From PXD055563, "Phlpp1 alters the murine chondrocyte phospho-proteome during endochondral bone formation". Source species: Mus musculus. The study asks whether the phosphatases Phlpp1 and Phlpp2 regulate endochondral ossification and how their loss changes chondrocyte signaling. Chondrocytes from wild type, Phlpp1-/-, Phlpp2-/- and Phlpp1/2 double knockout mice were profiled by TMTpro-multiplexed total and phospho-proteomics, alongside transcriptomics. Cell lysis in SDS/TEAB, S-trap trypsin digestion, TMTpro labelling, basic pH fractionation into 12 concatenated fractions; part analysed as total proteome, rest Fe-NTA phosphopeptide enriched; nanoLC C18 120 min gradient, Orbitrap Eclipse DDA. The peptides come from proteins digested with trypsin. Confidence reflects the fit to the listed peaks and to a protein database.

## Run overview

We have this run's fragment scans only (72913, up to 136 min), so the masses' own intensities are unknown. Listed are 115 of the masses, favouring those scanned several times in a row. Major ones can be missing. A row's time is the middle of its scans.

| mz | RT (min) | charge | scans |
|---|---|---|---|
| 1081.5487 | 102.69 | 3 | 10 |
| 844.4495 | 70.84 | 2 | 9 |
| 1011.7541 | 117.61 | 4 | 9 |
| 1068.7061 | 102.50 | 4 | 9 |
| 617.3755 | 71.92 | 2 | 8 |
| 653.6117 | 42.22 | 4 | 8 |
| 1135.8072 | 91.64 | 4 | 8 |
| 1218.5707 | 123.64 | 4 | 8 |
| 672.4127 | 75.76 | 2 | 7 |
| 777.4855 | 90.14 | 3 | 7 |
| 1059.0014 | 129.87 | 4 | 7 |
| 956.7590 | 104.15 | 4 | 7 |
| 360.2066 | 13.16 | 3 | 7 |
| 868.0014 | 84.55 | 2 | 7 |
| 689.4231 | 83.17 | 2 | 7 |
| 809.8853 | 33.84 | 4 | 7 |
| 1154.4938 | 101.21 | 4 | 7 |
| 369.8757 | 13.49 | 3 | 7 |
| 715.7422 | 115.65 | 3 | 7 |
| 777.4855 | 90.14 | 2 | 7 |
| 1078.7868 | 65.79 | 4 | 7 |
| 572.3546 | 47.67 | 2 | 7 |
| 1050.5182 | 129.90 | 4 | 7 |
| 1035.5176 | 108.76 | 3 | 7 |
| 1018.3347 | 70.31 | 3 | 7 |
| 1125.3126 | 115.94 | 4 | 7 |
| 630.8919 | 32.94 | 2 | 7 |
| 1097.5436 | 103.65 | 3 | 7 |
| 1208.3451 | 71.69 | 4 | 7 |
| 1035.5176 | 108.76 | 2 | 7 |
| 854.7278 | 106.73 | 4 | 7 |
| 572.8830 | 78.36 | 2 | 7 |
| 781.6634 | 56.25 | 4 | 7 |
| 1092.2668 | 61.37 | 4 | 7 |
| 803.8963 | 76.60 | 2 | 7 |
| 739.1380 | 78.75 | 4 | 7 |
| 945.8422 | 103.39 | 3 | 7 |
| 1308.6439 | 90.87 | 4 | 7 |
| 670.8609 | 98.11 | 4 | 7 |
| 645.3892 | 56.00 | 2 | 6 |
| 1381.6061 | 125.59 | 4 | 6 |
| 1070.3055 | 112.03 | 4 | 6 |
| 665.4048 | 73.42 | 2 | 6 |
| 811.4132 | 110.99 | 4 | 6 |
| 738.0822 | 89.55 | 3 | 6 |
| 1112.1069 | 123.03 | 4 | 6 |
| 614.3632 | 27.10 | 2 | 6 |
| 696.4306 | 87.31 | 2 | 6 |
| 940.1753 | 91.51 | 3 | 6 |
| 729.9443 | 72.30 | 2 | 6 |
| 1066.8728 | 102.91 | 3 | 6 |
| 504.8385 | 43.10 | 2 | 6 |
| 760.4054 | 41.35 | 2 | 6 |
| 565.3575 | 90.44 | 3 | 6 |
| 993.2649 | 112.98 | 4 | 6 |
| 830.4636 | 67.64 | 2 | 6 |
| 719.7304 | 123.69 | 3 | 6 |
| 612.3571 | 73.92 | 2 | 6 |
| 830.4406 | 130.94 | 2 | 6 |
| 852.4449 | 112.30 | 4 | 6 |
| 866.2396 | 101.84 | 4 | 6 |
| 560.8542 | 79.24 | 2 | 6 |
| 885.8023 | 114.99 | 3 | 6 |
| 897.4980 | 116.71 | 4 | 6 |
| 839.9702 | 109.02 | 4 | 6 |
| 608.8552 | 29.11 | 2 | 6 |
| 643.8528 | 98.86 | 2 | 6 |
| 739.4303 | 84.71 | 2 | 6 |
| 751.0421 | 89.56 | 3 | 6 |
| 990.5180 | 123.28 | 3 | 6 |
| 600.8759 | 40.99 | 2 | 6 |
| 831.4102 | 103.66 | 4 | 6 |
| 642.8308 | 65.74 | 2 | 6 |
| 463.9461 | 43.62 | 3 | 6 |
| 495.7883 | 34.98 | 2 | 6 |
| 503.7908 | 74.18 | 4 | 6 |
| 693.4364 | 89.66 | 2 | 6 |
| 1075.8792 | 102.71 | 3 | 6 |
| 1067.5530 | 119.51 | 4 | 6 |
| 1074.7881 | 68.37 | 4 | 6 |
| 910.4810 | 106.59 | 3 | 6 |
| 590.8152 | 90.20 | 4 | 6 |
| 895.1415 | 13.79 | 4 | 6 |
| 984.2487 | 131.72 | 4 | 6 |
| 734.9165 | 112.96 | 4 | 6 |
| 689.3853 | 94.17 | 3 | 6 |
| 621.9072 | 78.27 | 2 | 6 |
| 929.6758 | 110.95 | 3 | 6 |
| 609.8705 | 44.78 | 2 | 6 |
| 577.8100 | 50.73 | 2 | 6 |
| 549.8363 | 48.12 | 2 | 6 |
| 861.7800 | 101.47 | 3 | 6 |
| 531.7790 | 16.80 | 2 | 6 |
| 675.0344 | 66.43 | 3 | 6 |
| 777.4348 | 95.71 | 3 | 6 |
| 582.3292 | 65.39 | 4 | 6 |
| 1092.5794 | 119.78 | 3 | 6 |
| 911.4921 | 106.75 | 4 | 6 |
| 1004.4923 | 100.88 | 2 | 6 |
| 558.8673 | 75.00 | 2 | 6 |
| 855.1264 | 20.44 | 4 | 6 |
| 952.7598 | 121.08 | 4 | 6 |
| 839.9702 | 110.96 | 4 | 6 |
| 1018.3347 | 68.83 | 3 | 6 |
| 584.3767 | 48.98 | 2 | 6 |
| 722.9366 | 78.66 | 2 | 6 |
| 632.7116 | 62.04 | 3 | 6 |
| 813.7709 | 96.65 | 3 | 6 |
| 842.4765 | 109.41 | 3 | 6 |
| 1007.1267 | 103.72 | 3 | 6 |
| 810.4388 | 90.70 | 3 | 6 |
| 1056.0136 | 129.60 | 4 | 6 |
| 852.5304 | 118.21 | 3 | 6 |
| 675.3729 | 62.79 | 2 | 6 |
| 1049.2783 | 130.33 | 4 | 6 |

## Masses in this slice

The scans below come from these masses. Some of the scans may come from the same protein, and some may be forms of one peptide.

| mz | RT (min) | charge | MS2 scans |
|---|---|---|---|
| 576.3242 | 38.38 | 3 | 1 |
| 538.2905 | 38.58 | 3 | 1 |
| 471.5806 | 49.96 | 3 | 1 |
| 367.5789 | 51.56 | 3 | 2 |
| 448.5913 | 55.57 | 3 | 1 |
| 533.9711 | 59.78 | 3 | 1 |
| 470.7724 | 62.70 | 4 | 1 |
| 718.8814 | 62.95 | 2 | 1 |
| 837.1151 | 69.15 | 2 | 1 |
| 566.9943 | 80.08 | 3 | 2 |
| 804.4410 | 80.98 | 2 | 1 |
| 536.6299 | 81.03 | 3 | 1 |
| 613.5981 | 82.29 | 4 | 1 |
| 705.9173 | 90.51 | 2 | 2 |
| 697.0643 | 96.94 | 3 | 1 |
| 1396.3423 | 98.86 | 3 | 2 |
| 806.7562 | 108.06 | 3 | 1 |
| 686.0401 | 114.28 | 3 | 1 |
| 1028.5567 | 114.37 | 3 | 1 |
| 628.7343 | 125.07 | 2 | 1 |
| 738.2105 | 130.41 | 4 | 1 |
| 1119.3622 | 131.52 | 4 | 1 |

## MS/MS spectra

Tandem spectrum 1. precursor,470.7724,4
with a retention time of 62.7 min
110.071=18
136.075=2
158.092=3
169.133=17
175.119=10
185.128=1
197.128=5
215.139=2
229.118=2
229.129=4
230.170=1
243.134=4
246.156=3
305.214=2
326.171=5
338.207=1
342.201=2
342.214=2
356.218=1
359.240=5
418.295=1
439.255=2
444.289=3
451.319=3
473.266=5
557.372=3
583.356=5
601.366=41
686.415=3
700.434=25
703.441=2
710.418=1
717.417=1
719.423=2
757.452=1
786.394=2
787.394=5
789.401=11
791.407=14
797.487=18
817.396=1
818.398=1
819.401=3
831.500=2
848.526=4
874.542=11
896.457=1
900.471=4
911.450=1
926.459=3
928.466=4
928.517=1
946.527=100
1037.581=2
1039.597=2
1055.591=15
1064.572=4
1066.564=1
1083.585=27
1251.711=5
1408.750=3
Ion assignments: 175.119 y1 +R | 246.156 y2 +A | 359.240 y3 +L | 601.366 y5 +EL | 700.434 y6 +V | 797.487 y7 +P | 703.441 b3 +[+304.2071]-RLE | 831.500 b5 +AG | 946.527 b6 +D | 1083.585 b7 +H | 1408.750 b10 +PVE | 158.092 y1-17 | 229.129 y2-17 | 342.214 y3-17 | 583.356 y5-18 | 557.372 b2-17 | 686.415 b3-17 | 757.452 b4-17 | 928.517 b6-18 | 1066.564 b7-17 | 1055.591 a7 | 169.133 internal PV-28 | 185.128 internal LA | 197.128 internal PV | 215.139 internal LE-28 | 229.118 internal VE | 243.134 internal LE | 326.171 internal PVE | 338.207 internal ELL-18 | 342.201 internal VEL | 356.218 internal ELL | 439.255 internal PVEL | 110.071 imm(H) | 305.214 cleaved tag
Proposed peptide: [+304.2071]-RLEAGDHPVELLAR (very strong)
Source protein: SPARC (Sparc, P07214)

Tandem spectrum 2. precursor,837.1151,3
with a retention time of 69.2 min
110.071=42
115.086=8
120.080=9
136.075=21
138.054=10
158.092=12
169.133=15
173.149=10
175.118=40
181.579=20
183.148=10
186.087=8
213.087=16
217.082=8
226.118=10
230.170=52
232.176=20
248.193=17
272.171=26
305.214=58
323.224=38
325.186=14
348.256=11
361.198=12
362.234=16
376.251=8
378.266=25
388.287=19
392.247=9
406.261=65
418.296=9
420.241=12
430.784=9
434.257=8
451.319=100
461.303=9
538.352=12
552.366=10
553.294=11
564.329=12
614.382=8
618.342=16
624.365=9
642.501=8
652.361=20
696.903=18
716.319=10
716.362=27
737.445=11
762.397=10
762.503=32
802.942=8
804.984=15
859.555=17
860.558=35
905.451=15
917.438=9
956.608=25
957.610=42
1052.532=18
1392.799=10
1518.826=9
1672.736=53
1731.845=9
Ion assignments: 451.319 y1 +K[+304.2071] | 1392.799 y9 | 696.903 y9(2+) | 802.942 y11(2+) +PD | 1052.532 y16(2+) | 406.261 b1 +[+304.2071]-T | 618.342 b3 +PD | 905.451 b6 +SEA | 378.266 a1 | 305.214 cleaved tag
Proposed peptide: [+304.2071]-TPDSEAPDVESREDLIK[+304.2071] (weak)
Source protein: Protein phosphatase 1 regulatory subunit 21 (Ppp1r21, Q3TDD9), if the peptide is right

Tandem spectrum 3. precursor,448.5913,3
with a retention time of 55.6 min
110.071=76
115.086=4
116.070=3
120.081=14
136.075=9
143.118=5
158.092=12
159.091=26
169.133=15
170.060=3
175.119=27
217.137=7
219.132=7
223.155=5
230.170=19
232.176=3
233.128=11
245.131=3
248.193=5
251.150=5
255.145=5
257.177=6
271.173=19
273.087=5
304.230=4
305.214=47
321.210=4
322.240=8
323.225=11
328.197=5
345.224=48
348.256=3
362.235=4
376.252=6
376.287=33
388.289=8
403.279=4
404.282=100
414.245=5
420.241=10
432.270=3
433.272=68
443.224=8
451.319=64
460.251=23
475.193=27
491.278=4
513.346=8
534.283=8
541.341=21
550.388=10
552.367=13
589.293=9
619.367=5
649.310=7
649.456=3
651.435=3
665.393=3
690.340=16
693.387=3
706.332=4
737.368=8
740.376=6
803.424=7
Ion assignments: 175.119 y1 +R | 345.224 y3 +GL | 460.251 y4 +N[+0.9840] | 589.293 y5 +E | 690.340 y6 +T | 803.424 y7 +L | 404.282 b1 +[+304.2071]-V | 541.341 b2 +H | 271.173 b2(2+) | 158.092 y1-17 | 328.197 y3-17 | 443.224 y4-17 | 376.287 a1 | 513.346 a2 | 223.155 internal HL-28 | 251.150 internal HL | 110.071 imm(H) | 305.214 cleaved tag
Proposed peptide: [+304.2071]-VHLTEN[+0.9840]GLR (very strong)
Source protein: Leucine--tRNA ligase, cytoplasmic (Lars1, Q8BMJ2)

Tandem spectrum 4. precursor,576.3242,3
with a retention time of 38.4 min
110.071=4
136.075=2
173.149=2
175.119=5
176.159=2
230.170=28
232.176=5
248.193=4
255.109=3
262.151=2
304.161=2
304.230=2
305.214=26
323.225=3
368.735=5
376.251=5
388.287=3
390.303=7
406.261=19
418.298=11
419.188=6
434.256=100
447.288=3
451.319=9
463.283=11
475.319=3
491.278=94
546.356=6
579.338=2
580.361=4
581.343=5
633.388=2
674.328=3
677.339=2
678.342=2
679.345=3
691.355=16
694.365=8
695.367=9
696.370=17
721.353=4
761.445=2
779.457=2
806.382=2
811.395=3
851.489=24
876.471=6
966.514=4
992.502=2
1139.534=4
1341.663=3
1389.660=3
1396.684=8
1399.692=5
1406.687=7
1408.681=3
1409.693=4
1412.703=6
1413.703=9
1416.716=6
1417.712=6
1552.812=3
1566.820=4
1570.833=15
Ion assignments: 451.319 y1 +K[+304.2071] | 580.361 y2 +E | 368.735 y3(2+) +R | 851.489 y4 +D | 966.514 y5 +N[+0.9840] | 418.298 b1 +[+304.2071]-I | 546.356 b2 +Q | 633.388 b3 +S | 761.445 b4 +Q | 876.471 b5 +N[+0.9840] | 390.303 a1 | 305.214 cleaved tag
Proposed peptide: [+304.2071]-IQSQN[+0.9840]DREK[+304.2071] (strong)
Source protein: Leucine--tRNA ligase, cytoplasmic (Lars1, Q8BMJ2)

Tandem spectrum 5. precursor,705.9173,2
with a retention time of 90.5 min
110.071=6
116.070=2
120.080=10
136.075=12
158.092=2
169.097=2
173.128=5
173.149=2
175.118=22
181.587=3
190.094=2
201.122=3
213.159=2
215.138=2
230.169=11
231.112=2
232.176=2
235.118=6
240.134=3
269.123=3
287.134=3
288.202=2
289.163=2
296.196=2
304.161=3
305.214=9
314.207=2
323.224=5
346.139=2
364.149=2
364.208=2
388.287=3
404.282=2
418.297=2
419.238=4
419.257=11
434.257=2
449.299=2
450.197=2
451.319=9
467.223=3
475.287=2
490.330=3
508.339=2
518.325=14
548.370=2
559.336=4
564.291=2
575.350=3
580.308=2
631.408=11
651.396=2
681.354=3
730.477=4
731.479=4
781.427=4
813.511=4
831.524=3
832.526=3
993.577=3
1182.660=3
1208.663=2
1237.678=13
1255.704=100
Ion assignments: 175.118 y1 +R | 304.161 y2 +E | 467.223 y3 +Y | 580.308 y4 +L | 681.354 y5 +T | 419.257 b1 +[+304.2071]-N | 518.325 b2 +V | 631.408 b3 +L | 730.477 b4 +V | 831.524 b5 +T | 158.092 y1-17 | 287.134 y2-17 | 450.197 y3-17 | 813.511 b5-18 | 490.330 a2 | 296.196 internal LVT-18 | 314.207 internal LVT | 136.075 imm(Y) | 305.214 cleaved tag
Proposed peptide: [+304.2071]-NVLVTLYER (very strong)
Source protein: SPARC (Sparc, P07214)

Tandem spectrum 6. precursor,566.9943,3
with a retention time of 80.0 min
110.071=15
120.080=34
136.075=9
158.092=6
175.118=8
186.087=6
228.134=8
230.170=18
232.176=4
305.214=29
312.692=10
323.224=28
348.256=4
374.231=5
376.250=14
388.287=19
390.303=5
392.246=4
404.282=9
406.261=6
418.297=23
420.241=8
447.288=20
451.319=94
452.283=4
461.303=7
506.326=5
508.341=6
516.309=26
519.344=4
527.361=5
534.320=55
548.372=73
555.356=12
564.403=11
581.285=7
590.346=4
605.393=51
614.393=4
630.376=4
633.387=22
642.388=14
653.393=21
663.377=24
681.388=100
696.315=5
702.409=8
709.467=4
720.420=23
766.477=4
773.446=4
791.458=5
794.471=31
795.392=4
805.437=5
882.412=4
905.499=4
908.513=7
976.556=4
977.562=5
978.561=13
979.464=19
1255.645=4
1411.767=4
Ion assignments: 451.319 y1 +K[+304.2071] | 548.372 y2 +P | 605.393 y3 +G | 720.420 y4 +D | 791.458 y5 +A | 905.499 y6 +N | 376.250 b1 +[+304.2071]-A | 447.288 b2 +A | 534.320 b3 +S | 681.388 b4 +F | 794.471 b5 +L | 908.513 b6 +N | 702.409 y4-18 | 773.446 y5-18 | 516.309 b3-18 | 663.377 b4-18 | 348.256 a1 | 506.326 a3 | 653.393 a4 | 766.477 a5 | 158.092 internal NA-28 | 186.087 internal NA | 228.134 internal LN | 120.080 imm(F) | 305.214 cleaved tag
Proposed peptide: [+304.2071]-AASFLNADGPK[+304.2071] (very strong)
Source protein: SH3 and PX domain-containing protein 2B (Sh3pxd2b, A2AAY5)

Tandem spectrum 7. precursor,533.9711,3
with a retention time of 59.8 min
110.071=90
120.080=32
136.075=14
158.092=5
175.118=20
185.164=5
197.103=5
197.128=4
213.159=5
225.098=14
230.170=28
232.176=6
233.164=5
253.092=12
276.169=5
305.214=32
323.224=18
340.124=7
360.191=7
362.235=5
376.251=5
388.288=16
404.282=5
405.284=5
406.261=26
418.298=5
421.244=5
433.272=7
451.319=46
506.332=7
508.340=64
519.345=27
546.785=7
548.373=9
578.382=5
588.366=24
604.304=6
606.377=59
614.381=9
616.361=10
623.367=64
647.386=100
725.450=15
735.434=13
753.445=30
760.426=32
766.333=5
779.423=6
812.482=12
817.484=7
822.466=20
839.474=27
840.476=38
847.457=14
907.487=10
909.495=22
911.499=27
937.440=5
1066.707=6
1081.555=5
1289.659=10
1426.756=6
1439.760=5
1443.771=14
Ion assignments: 451.319 y1 +K[+304.2071] | 508.340 y2 +G | 623.367 y3 +D | 760.426 y4 +H | 847.457 y5 +S | 1081.555 y7 +SF | 406.261 b1 +[+304.2071]-T | 519.345 b2 +L | 606.377 b3 +S | 753.445 b4 +F | 840.476 b5 +S | 546.785 b7(2+) +HD | 588.366 b3-18 | 735.434 b4-18 | 822.466 b5-18 | 578.382 a3 | 725.450 a4 | 812.482 a5 | 197.103 internal SH-28 | 225.098 internal SH | 253.092 internal HD | 340.124 internal SHD | 110.071 imm(H) | 120.080 imm(F) | 305.214 cleaved tag
Proposed peptide: [+304.2071]-TLSFSHDGK[+304.2071] (very strong)
Source protein: THO complex subunit 3 (Thoc3, Q8VE80)

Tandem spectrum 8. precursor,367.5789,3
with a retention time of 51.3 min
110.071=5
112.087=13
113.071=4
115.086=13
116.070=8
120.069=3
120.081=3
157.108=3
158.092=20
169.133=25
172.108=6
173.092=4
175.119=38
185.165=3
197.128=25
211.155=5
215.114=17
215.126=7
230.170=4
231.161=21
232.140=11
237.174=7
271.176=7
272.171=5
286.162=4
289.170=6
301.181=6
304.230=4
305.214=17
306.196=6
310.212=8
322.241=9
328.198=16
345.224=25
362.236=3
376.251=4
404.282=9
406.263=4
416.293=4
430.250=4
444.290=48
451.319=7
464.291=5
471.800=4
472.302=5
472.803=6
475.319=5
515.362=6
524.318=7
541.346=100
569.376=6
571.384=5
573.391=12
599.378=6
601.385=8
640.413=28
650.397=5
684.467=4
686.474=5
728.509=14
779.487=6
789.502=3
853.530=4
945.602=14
Ion assignments: 175.119 y1 +R | 232.140 y2 +G | 345.224 y3 +L | 444.290 y4 +V | 541.346 y5 +P | 271.176 y5(2+) | 640.413 y6 +V | 231.161 b1(2+) +[+304.2071]-R | 157.108 y1-18 | 158.092 y1-17 | 215.114 y2-17 | 328.198 y3-17 | 524.318 y5-17 | 169.133 internal VP-28 | 197.128 internal VP | 310.212 internal PVL | 112.087 imm(R-17) | 305.214 cleaved tag
Proposed peptide: [+304.2071]-RVPVLGR (very strong)
Source protein: Leucine--tRNA ligase, cytoplasmic (Lars1, Q8BMJ2)

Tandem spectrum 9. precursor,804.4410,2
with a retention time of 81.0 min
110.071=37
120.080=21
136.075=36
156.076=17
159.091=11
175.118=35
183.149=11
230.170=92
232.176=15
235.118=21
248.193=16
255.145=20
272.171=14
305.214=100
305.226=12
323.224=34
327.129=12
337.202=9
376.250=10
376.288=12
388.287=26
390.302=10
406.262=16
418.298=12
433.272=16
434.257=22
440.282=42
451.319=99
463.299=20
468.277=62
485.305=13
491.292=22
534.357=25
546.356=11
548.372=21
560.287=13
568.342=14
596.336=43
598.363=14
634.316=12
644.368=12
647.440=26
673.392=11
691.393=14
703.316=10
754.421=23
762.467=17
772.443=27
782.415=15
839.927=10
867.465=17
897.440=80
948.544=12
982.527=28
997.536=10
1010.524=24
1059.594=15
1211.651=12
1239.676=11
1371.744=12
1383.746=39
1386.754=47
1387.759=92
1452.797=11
Ion assignments: 451.319 y1 +K[+304.2071] | 468.277 b1 +[+304.2071]-Y | 596.336 b2 +Q | 782.415 b3 +W | 897.440 b4 +D | 1010.524 b5 +I | 534.357 y2-64 | 647.440 y3-64 | 762.467 y4-64 | 948.544 y5-64 | 440.282 a1 | 568.342 a2 | 754.421 a3 | 982.527 a5 | 772.443 prec-64(2+) | 136.075 imm(Y) | 159.091 imm(W) | 305.214 cleaved tag
Proposed peptide: [+304.2071]-YQWDIM[+15.9949]K[+304.2071] (very strong)
Source protein: Leucine--tRNA ligase, cytoplasmic (Lars1, Q8BMJ2)

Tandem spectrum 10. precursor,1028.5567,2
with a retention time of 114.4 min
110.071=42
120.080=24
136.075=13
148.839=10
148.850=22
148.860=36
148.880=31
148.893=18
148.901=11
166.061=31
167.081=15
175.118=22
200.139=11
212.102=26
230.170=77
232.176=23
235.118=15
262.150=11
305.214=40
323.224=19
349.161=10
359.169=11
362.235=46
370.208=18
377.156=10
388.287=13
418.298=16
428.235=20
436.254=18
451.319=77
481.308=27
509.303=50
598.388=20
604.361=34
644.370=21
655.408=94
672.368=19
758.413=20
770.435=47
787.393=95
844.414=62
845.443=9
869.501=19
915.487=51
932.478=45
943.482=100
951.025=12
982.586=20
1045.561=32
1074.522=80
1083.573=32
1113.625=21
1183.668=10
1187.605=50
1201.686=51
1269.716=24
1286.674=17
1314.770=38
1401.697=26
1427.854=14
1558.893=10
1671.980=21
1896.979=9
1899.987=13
Ion assignments: 451.319 y1 +K[+304.2071] | 598.388 y2 +F | 655.408 y3 +G | 770.435 y4 +D | 869.501 y5 +V | 982.586 y6 +L | 1113.625 y7 +M | 1269.716 y9 +GV | 362.235 b1 +[+304.2071]-G | 509.303 b2 +F | 672.368 b3 +Y | 787.393 b4 +D | 844.414 b5 +G | 943.482 b6 +V | 1074.522 b7 +M | 1187.605 b8 +L | 1286.674 b9 +V | 1401.697 b10 +D | 481.308 a2 | 644.370 a3 | 915.487 a6 | 120.080 imm(F) | 136.075 imm(Y) | 305.214 cleaved tag
Proposed peptide: [+304.2071]-GFYDGVMLVDGFK[+304.2071] (very strong)
Source protein: Leucine--tRNA ligase, cytoplasmic (Lars1, Q8BMJ2)

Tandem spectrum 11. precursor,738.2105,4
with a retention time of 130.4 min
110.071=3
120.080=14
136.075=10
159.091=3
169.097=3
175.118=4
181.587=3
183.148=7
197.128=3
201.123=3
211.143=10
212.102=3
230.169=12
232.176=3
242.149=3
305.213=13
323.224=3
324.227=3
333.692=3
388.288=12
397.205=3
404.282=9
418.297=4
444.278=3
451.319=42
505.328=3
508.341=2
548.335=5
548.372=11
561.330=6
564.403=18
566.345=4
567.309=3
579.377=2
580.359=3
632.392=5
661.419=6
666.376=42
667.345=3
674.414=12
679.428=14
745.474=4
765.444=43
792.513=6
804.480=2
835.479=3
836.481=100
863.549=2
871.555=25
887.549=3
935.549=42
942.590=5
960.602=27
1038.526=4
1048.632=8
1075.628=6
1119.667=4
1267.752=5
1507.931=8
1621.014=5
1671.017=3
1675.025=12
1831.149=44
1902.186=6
Ion assignments: 451.319 y1 +K[+304.2071] | 564.403 y2 +L | 679.428 y3 +D | 792.513 y4 +L | 863.549 y5 +A | 960.602 y6 +P | 1075.628 y7 +D | 1507.931 y8 +K[+304.2071] | 1621.014 y9 +L | 1831.149 y11 +PL | 1902.186 y12 +A | 404.282 b1 +[+304.2071]-V | 666.376 b3 +FD | 765.444 b4 +V | 836.481 b5 +A | 935.549 b6 +V | 1048.632 b7 +L | 1119.667 b8 +A | 661.419 y3-18 | 942.590 y6-18 | 169.097 internal AP | 183.148 internal PL-28 | 211.143 internal PL | 324.227 internal PLL | 397.205 internal DPAL | 548.335 internal K[+304.2071]D | 871.555 internal PLLK[+304.2071]D | 120.080 imm(F) | 305.213 cleaved tag
Proposed peptide: [+304.2071]-VFDVAVLAPLLK[+304.2071]DPALDLK[+304.2071] (very strong)
Source protein: Carbohydrate sulfotransferase 2 (Chst2, Q80WV3)

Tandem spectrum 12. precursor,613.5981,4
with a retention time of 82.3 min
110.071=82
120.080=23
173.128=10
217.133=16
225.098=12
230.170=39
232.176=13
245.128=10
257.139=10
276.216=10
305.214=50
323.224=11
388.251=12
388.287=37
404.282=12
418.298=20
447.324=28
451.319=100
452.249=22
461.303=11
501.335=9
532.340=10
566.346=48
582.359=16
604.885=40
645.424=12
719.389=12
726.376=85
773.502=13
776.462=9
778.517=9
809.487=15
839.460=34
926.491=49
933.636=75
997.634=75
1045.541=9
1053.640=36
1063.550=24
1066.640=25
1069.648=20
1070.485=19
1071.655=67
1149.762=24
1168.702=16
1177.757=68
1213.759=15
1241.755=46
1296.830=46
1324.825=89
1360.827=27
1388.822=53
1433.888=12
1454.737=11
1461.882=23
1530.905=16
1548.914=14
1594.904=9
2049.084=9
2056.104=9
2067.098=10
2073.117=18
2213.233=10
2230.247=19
Ion assignments: 451.319 y1 +K[+304.2071] | 566.346 y2 +D | 726.376 y3 +C[+57.0215] | 839.460 y4 +L | 926.491 y5 +S | 1063.550 y6 +H | 1454.737 y9 +PFF | 452.249 b1 +[+304.2071]-M[+15.9949] | 997.634 b3 +IK[+304.2071] | 1241.755 b5 +PF | 1388.822 b6 +F | 1045.541 y6-18 | 501.335 b2-64 | 933.636 b3-64 | 1177.757 b5-64 | 1324.825 b6-64 | 1461.882 b7-64 | 1548.914 b8-64 | 1594.904 b8-18 | 1213.759 a5 | 1360.827 a6 | 110.071 imm(H) | 120.080 imm(F) | 305.214 cleaved tag
Proposed peptide: [+304.2071]-M[+15.9949]IK[+304.2071]PFFHSLC[+57.0215]DK[+304.2071] (very strong)
Source protein: Thioredoxin (Txn, P10639)

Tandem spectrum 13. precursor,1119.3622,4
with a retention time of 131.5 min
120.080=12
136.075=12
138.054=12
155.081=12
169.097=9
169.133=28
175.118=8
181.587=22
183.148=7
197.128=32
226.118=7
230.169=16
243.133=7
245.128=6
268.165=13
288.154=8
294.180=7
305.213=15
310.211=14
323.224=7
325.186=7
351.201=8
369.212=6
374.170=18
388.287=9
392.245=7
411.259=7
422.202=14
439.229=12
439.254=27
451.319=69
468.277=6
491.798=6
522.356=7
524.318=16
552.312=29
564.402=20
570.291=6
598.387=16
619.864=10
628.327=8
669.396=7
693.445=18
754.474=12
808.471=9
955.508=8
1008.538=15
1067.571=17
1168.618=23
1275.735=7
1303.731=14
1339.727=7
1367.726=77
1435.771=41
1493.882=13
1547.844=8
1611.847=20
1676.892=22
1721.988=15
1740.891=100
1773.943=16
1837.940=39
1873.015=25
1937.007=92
Ion assignments: 451.319 y1 +K[+304.2071] | 564.402 y2 +L | 693.445 y3 +E | 808.471 y4 +D | 1067.571 y6 +VC[+57.0215] | 1168.618 y7 +T | 1435.771 y10 +PAV | 1008.538 b6 | 1367.726 b9 +M[+15.9949]VL | 1611.847 b11 +PF | 1740.891 b12 +E | 1837.940 b13 +P | 1937.007 b14 +V | 1873.015 y15-17 | 1303.731 b9-64 | 1547.844 b11-64 | 1676.892 b12-64 | 1773.943 b13-64 | 1339.727 a9 | 155.081 internal PG | 169.097 internal PA | 169.133 internal PV-28 | 197.128 internal PV | 243.133 internal LE | 245.128 internal PF | 268.165 internal IPG | 294.180 internal PVP | 310.211 internal VLP | 325.186 internal NLP | 369.212 internal PAVT | 374.170 internal PFE | 439.229 internal PGIGN | 439.254 internal PVLE | 468.277 internal PAVTV | 552.312 internal PGIGNL | 570.291 internal PFEPV | 120.080 imm(F) | 305.213 cleaved tag
Proposed peptide: [+304.2071]-FGIRDDM[+15.9949]VLPFEPVPVLEIPGIGNLPAVTVC[+57.0215]DELK[+304.2071] (strong)
Source protein: Leucine--tRNA ligase, cytoplasmic (Lars1, Q8BMJ2)

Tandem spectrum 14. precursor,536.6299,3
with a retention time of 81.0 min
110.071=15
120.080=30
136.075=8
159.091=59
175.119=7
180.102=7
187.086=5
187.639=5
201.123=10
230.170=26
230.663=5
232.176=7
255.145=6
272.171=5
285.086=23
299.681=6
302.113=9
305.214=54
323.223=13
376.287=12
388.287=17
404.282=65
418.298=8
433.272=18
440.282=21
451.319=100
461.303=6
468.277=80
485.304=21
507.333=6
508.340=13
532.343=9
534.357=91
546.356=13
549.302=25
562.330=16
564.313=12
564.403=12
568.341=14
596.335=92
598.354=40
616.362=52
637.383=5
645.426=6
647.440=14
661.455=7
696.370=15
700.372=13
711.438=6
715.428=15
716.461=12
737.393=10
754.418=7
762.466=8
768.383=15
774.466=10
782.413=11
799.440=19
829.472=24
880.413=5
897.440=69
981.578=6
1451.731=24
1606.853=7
Same neutral mass as scan 9, in a different charge state and at about the same time. Recurring here: that scan's b1, b2, b3, b4 and y1.
Ion assignments: 451.319 y1 +K[+304.2071] | 598.354 y2 +M[+15.9949] | 299.681 y2(2+) | 711.438 y3 +I | 468.277 b1 +[+304.2071]-Y | 596.335 b2 +Q | 782.413 b3 +W | 897.440 b4 +D | 534.357 y2-64 | 647.440 y3-64 | 762.466 y4-64 | 880.413 b4-17 | 440.282 a1 | 568.341 a2 | 754.418 a3 | 136.075 imm(Y) | 159.091 imm(W) | 305.214 cleaved tag
Proposed peptide: [+304.2071]-YQWDIM[+15.9949]K[+304.2071] (very strong)
Source protein: Leucine--tRNA ligase, cytoplasmic (Lars1, Q8BMJ2)

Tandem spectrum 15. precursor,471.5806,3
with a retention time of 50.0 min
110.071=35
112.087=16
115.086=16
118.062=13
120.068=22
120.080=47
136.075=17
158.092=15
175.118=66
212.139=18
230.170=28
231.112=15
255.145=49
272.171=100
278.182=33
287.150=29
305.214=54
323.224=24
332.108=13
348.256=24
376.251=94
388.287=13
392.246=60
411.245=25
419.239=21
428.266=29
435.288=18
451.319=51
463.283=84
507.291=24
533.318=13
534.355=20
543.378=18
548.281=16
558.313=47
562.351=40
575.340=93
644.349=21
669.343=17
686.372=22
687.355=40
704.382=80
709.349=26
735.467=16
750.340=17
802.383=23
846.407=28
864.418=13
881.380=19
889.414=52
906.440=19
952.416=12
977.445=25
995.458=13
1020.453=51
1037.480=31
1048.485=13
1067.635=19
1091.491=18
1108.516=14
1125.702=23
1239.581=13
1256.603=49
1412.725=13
Ion assignments: 175.118 y1 +R | 272.171 y2 +P | 575.340 y4 +FR | 704.382 y5 +E | 906.440 y7 +SD | 1037.480 y8 +M | 376.251 b1 +[+304.2071]-A | 507.291 b2 +M | 709.349 b4 +SD | 158.092 y1-17 | 255.145 y2-17 | 411.245 y3-17 | 558.313 y4-17 | 686.372 y5-18 | 687.355 y5-17 | 802.383 y6-17 | 889.414 y7-17 | 1020.453 y8-17 | 348.256 a1 | 1412.725 prec | 332.108 internal SDE | 112.087 imm(R-17) | 120.080 imm(F) | 305.214 cleaved tag
Proposed peptide: [+304.2071]-AMSDEFRPR (very strong)
Source protein: Insulin receptor substrate 1 (Irs1, P35569)

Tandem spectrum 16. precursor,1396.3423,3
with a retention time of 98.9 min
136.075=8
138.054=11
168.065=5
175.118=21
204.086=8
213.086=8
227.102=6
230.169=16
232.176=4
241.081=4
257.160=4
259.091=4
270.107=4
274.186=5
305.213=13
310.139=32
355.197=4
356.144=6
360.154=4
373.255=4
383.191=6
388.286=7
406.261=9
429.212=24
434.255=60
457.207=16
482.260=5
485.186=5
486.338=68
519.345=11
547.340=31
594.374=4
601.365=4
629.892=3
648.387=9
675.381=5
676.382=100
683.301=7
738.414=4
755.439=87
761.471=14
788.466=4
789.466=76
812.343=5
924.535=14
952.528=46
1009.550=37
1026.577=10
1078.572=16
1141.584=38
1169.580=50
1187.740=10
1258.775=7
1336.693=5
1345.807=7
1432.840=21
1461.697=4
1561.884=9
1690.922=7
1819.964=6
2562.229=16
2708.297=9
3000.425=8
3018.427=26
Ion assignments: 175.118 y1 +R | 274.186 y2 +V | 373.255 y3 +V | 486.338 y4 +I | 601.365 y5 +D | 755.439 y7 +PG | 1187.740 y8 +K[+304.2071] | 594.374 y8(2+) | 1258.775 y9 +A | 629.892 y9(2+) | 1345.807 y10 +S | 1432.840 y11 +S | 1561.884 y12 +E | 1690.922 y13 +E | 1819.964 y14 +E | 2562.229 y20 | 3018.427 y24 | 434.255 b1 +[+304.2071]-E | 547.340 b2 +I | 676.382 b3 +E | 789.466 b4 +L | 952.528 b5 +Y | 1009.550 b6 +G | 1169.580 b7 +C[+57.0215] | 257.160 y2-17 | 738.414 y7-17 | 3000.425 y24-18 | 406.261 a1 | 519.345 a2 | 648.387 a3 | 761.471 a4 | 924.535 a5 | 1141.584 a7 | 213.086 internal PD | 227.102 internal PE | 241.081 internal EE-18 | 259.091 internal EE | 270.107 internal PGD | 310.139 internal PPD | 356.144 internal PEE | 360.154 internal PDF | 383.191 internal PGDI | 457.207 internal PPDF | 482.260 internal PGDIV | 485.186 internal PEEE | 683.301 internal PPDFPE | 136.075 imm(Y) | 305.213 cleaved tag
Proposed peptide: [+304.2071]-EIELYGC[+57.0215]PPDFPEEEEEEEESSAK[+304.2071]PGDIVVR (very strong)
Source protein: Leucine--tRNA ligase, cytoplasmic (Lars1, Q8BMJ2)

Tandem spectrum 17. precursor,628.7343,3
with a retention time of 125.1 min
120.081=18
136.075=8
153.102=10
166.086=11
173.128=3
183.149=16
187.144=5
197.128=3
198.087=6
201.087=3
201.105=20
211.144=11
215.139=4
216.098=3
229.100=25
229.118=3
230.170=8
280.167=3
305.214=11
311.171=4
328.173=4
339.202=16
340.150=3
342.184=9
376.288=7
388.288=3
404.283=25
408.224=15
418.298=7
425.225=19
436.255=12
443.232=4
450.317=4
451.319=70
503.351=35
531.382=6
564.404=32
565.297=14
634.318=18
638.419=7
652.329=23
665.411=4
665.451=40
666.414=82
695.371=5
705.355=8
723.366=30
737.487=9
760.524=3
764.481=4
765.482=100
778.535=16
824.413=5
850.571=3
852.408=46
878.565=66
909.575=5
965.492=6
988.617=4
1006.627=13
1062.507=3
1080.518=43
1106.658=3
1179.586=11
Ion assignments: 451.319 y1 +K[+304.2071] | 564.404 y2 +I | 665.451 y3 +T | 778.535 y4 +L | 909.575 y5 +M | 1006.627 y6 +P | 404.283 b1 +[+304.2071]-V | 503.351 b2 +V | 666.414 b3 +Y | 765.482 b4 +V | 878.565 b5 +L | 1106.658 b7 +PM | 760.524 y4-18 | 988.617 y6-18 | 376.288 a1 | 638.419 a3 | 737.487 a4 | 850.571 a5 | 183.149 internal LP-28 | 187.144 internal LT-28 | 197.128 internal LT-18 | 201.105 internal PM-28 | 211.144 internal LP | 215.139 internal LT | 229.100 internal PM | 342.184 internal LPM | 443.232 internal PMLT | 136.075 imm(Y) | 305.214 cleaved tag
Proposed peptide: [+304.2071]-VVYVLPMLTIK[+304.2071] (very strong)
Source protein: Leucine--tRNA ligase, cytoplasmic (Lars1, Q8BMJ2)

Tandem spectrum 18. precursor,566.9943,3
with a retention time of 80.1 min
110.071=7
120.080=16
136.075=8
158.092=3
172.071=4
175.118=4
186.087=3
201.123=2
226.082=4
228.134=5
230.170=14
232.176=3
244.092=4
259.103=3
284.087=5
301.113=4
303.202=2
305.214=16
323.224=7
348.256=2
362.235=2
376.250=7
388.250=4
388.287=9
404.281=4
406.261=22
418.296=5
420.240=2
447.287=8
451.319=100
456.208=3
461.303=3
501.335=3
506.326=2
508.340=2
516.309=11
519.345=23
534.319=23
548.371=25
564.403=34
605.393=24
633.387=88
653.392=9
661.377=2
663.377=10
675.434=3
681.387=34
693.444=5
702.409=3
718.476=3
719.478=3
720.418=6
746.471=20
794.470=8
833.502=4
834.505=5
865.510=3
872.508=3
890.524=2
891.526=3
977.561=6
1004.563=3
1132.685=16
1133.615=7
The same precursor as scan 6 and at about the same time. Recurring here: that scan's b2, b3, b4, b5, y1, y2, y3 and y4.
Ion assignments: 451.319 y1 +K[+304.2071] | 548.371 y2 +P | 605.393 y3 +G | 303.202 y3(2+) | 720.418 y4 +D | 376.250 b1 +[+304.2071]-A | 447.287 b2 +A | 534.319 b3 +S | 681.387 b4 +F | 794.470 b5 +L | 702.409 y4-18 | 516.309 b3-18 | 663.377 b4-18 | 348.256 a1 | 506.326 a3 | 653.392 a4 | 158.092 internal NA-28 | 186.087 internal NA | 228.134 internal LN | 244.092 internal ADG | 301.113 internal NAD | 120.080 imm(F) | 305.214 cleaved tag
Proposed peptide: [+304.2071]-AASFLNADGPK[+304.2071] (very strong)
Source protein: SH3 and PX domain-containing protein 2B (Sh3pxd2b, A2AAY5)
Another precursor seems to contribute: [+304.2071]-TLNLSGNELK[+304.2071] (3+), giving 519.345 b2 | 564.403 y2 | 633.387 b3 | 693.444 y3 | 746.471 b4 | 833.502 b5 | 890.524 b6 | 1004.563 b7 | 1133.615 b8

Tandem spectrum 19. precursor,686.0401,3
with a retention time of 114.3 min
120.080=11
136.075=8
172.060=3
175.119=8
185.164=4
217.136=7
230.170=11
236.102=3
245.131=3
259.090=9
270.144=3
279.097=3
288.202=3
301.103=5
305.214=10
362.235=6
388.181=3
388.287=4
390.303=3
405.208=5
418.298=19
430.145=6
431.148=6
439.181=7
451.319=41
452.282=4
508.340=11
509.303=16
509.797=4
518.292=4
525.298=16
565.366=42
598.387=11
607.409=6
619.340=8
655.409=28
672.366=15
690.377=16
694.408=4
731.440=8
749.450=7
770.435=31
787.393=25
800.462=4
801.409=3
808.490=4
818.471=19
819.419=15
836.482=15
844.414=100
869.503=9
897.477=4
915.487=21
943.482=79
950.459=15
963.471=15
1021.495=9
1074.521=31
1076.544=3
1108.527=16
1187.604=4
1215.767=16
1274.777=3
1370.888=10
Same neutral mass as scan 10, at another charge and at about the same time. Recurring here: scan 10's b6, b7, b8, y1, y2, y3, y4 and y5.
Ion assignments: 451.319 y1 +K[+304.2071] | 598.387 y2 +F | 655.409 y3 +G | 770.435 y4 +D | 869.503 y5 +V | 362.235 b1 +[+304.2071]-G | 509.303 b2 +F | 672.366 b3 +Y | 787.393 b4 +D | 844.414 b5 +G | 943.482 b6 +V | 1074.521 b7 +M | 1187.604 b8 +L | 915.487 a6 | 217.136 internal ML-28 | 245.131 internal ML | 279.097 internal YD | 120.080 imm(F) | 136.075 imm(Y) | 305.214 cleaved tag
Proposed peptide: [+304.2071]-GFYDGVMLVDGFK[+304.2071] (very strong)
Source protein: Leucine--tRNA ligase, cytoplasmic (Lars1, Q8BMJ2)

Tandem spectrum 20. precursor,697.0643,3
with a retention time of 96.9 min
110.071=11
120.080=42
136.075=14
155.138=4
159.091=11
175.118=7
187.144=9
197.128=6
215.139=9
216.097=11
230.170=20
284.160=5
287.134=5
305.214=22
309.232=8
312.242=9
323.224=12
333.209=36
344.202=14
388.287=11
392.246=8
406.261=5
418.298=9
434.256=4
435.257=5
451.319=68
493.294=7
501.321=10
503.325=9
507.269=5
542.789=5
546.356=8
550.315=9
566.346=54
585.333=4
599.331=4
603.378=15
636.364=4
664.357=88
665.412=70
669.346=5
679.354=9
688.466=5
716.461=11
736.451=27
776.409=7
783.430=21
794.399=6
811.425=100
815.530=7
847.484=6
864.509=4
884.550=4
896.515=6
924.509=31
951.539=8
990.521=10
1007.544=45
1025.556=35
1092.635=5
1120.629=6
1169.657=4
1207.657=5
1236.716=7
Ion assignments: 451.319 y1 +K[+304.2071] | 566.346 y2 +D | 665.412 y3 +V | 333.209 y3(2+) | 736.451 y4 +A | 864.509 y5 +Q | 951.539 y6 +S | 392.246 b1 +[+304.2071]-S | 493.294 b2 +T | 550.315 b3 +G | 664.357 b4 +N | 811.425 b5 +F | 924.509 b6 +L | 1025.556 b7 +T | 847.484 y5-17 | 794.399 b5-17 | 1007.544 b7-18 | 1120.629 b8-18 | 1207.657 b9-18 | 636.364 a4 | 783.430 a5 | 896.515 a6 | 187.144 internal LT-28 | 197.128 internal LT-18 | 215.139 internal LT | 216.097 internal SQ | 287.134 internal SQA | 120.080 imm(F) | 305.214 cleaved tag
Proposed peptide: [+304.2071]-STGNFLTLSQAVDK[+304.2071] (very strong)
Source protein: Leucine--tRNA ligase, cytoplasmic (Lars1, Q8BMJ2)

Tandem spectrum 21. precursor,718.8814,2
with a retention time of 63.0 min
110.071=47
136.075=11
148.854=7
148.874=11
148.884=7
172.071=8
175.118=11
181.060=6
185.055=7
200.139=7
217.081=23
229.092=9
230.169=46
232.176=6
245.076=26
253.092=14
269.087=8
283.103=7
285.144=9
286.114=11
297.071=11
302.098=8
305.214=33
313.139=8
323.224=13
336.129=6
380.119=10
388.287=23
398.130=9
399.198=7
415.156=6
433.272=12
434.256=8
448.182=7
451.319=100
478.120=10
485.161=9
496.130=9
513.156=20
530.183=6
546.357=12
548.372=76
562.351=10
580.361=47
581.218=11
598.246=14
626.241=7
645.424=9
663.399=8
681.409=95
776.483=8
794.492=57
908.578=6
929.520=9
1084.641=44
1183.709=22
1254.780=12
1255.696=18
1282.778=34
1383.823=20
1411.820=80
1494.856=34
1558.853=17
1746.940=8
Ion assignments: 451.319 y1 +K[+304.2071] | 580.361 y2 +E | 681.409 y3 +T | 794.492 y4 +L | 245.076 b2 +DE | 302.098 b3 +G | 530.183 b5 +NN | 562.351 y2-18 | 663.399 y3-18 | 776.483 y4-18 | 398.130 b4-18 | 513.156 b5-17 | 626.241 b6-17 | 217.081 a2 | 286.114 internal GNN | 399.198 internal GNNL | 415.156 internal EGNN | 305.214 cleaved tag
Proposed peptide: DEGNNLLTEK[+304.2071] (very strong)
Source protein: SPARC (Sparc, P07214)

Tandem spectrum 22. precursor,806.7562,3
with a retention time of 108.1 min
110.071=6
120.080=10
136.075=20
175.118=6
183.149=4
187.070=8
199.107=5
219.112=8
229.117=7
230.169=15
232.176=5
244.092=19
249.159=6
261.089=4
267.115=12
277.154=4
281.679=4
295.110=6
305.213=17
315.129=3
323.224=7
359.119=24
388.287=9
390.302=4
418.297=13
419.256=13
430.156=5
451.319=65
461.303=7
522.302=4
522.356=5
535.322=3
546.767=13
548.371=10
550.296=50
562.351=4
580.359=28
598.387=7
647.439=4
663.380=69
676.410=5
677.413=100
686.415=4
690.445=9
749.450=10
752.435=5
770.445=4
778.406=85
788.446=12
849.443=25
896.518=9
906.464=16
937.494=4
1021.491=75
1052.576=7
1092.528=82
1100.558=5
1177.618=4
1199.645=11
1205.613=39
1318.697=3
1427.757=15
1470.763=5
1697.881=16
Ion assignments: 451.319 y1 +K[+304.2071] | 580.359 y2 +E | 677.413 y3 +P | 937.494 y5 +ME | 1100.558 y6 +Y | 419.256 b1 +[+304.2071]-N | 550.296 b2 +M | 663.380 b3 +I | 778.406 b4 +D | 849.443 b5 +A | 906.464 b6 +G | 1021.491 b7 +D | 1092.528 b8 +A | 1205.613 b9 +L | 1318.697 b10 +I | 562.351 y2-18 | 281.679 y2-18(2+) | 788.446 y4-18 | 522.302 a2 | 1177.618 a9 | 187.070 internal DA | 229.117 internal ID | 244.092 internal DAG | 249.159 internal IY-28 | 261.089 internal ME | 267.115 internal YM-28 | 277.154 internal IY | 295.110 internal YM | 315.129 internal AGDA | 359.119 internal DAGD | 136.075 imm(Y) | 305.213 cleaved tag
Proposed peptide: [+304.2071]-NMIDAGDALIYMEPEK[+304.2071] (very strong)
Source protein: Leucine--tRNA ligase, cytoplasmic (Lars1, Q8BMJ2)

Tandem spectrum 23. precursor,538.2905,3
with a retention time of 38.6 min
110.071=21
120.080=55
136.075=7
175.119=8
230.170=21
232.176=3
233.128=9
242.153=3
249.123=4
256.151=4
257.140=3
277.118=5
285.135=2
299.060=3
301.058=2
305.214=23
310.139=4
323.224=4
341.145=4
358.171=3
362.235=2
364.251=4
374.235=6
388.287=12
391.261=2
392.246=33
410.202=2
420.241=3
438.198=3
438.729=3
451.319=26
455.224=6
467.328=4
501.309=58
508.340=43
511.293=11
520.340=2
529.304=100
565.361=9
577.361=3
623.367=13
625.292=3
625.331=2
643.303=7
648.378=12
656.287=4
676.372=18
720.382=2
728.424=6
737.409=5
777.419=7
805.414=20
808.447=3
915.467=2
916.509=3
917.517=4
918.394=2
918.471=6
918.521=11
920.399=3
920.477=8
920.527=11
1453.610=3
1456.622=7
Ion assignments: 451.319 y1 +K[+304.2071] | 508.340 y2 +G | 623.367 y3 +N[+0.9840] | 737.409 y4 +N | 808.447 y5 +A | 392.246 b1 +[+304.2071]-S | 529.304 b2 +H | 676.372 b3 +F | 805.414 b4 +E | 438.729 b5(2+) +A | 720.382 y4-17 | 511.293 b2-18 | 256.151 b2-18(2+) | 364.251 a1 | 501.309 a2 | 648.378 a3 | 777.419 a4 | 249.123 internal FE-28 | 257.140 internal HF-28 | 277.118 internal FE | 285.135 internal HF | 110.071 imm(H) | 120.080 imm(F) | 305.214 cleaved tag
Proposed peptide: [+304.2071]-SHFEANN[+0.9840]GK[+304.2071] (very strong)
Source protein: Leucine--tRNA ligase, cytoplasmic (Lars1, Q8BMJ2)

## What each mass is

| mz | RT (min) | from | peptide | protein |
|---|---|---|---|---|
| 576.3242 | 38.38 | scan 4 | [+304.2071]-IQSQN[+0.9840]DREK[+304.2071] | Lars1 |
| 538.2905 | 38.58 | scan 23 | [+304.2071]-SHFEANN[+0.9840]GK[+304.2071] | Lars1 |
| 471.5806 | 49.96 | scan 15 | [+304.2071]-AMSDEFRPR | Irs1 |
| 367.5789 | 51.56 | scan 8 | [+304.2071]-RVPVLGR | Lars1 |
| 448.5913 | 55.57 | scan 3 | [+304.2071]-VHLTEN[+0.9840]GLR | Lars1 |
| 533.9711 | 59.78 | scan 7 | [+304.2071]-TLSFSHDGK[+304.2071] | Thoc3 |
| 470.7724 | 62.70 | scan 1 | [+304.2071]-RLEAGDHPVELLAR | Sparc |
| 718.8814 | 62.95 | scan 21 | DEGNNLLTEK[+304.2071] | Sparc |
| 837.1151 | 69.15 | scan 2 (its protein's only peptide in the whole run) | [+304.2071]-TPDSEAPDVESREDLIK[+304.2071] (uncertain) | Ppp1r21, if the peptide is right (rests on one peptide) |
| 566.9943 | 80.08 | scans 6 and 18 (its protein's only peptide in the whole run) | [+304.2071]-AASFLNADGPK[+304.2071] | Sh3pxd2b (rests on one peptide) |
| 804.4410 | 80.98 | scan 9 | [+304.2071]-YQWDIM[+15.9949]K[+304.2071] | Lars1 |
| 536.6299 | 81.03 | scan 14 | [+304.2071]-YQWDIM[+15.9949]K[+304.2071] | Lars1 |
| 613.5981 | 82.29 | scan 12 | [+304.2071]-M[+15.9949]IK[+304.2071]PFFHSLC[+57.0215]DK[+304.2071] | Txn |
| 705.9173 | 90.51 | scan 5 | [+304.2071]-NVLVTLYER | Sparc |
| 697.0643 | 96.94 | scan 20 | [+304.2071]-STGNFLTLSQAVDK[+304.2071] | Lars1 |
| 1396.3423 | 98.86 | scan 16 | [+304.2071]-EIELYGC[+57.0215]PPDFPEEEEEEEESSAK[+304.2071]PGDIVVR | Lars1 |
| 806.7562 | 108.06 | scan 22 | [+304.2071]-NMIDAGDALIYMEPEK[+304.2071] | Lars1 |
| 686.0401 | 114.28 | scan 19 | [+304.2071]-GFYDGVMLVDGFK[+304.2071] | Lars1 |
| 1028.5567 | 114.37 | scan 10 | [+304.2071]-GFYDGVMLVDGFK[+304.2071] | Lars1 |
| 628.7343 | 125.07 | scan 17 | [+304.2071]-VVYVLPMLTIK[+304.2071] | Lars1 |
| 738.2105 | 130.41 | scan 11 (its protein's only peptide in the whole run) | [+304.2071]-VFDVAVLAPLLK[+304.2071]DPALDLK[+304.2071] | Chst2 (rests on one peptide) |
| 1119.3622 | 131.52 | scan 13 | [+304.2071]-FGIRDDM[+15.9949]VLPFEPVPVLEIPGIGNLPAVTVC[+57.0215]DELK[+304.2071] | Lars1 |

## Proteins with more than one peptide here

- Scans 1, 5 and 21: 3 peptides of SPARC (Sparc, P07214). These scans cover residues 172-190 and 204-217 of its 302 residues.
- Scans 3, 4, 8, 9, 10, 13, 14, 16, 17, 19, 20, 22 and 23: 11 peptides of Leucine--tRNA ligase, cytoplasmic (Lars1, Q8BMJ2). These scans cover residues 109-139, 158-164, 373-383, 418-461, 473-485, 499-514, 722-735, 959-967, 1129-1135 and 1158-1166 of its 1178 residues.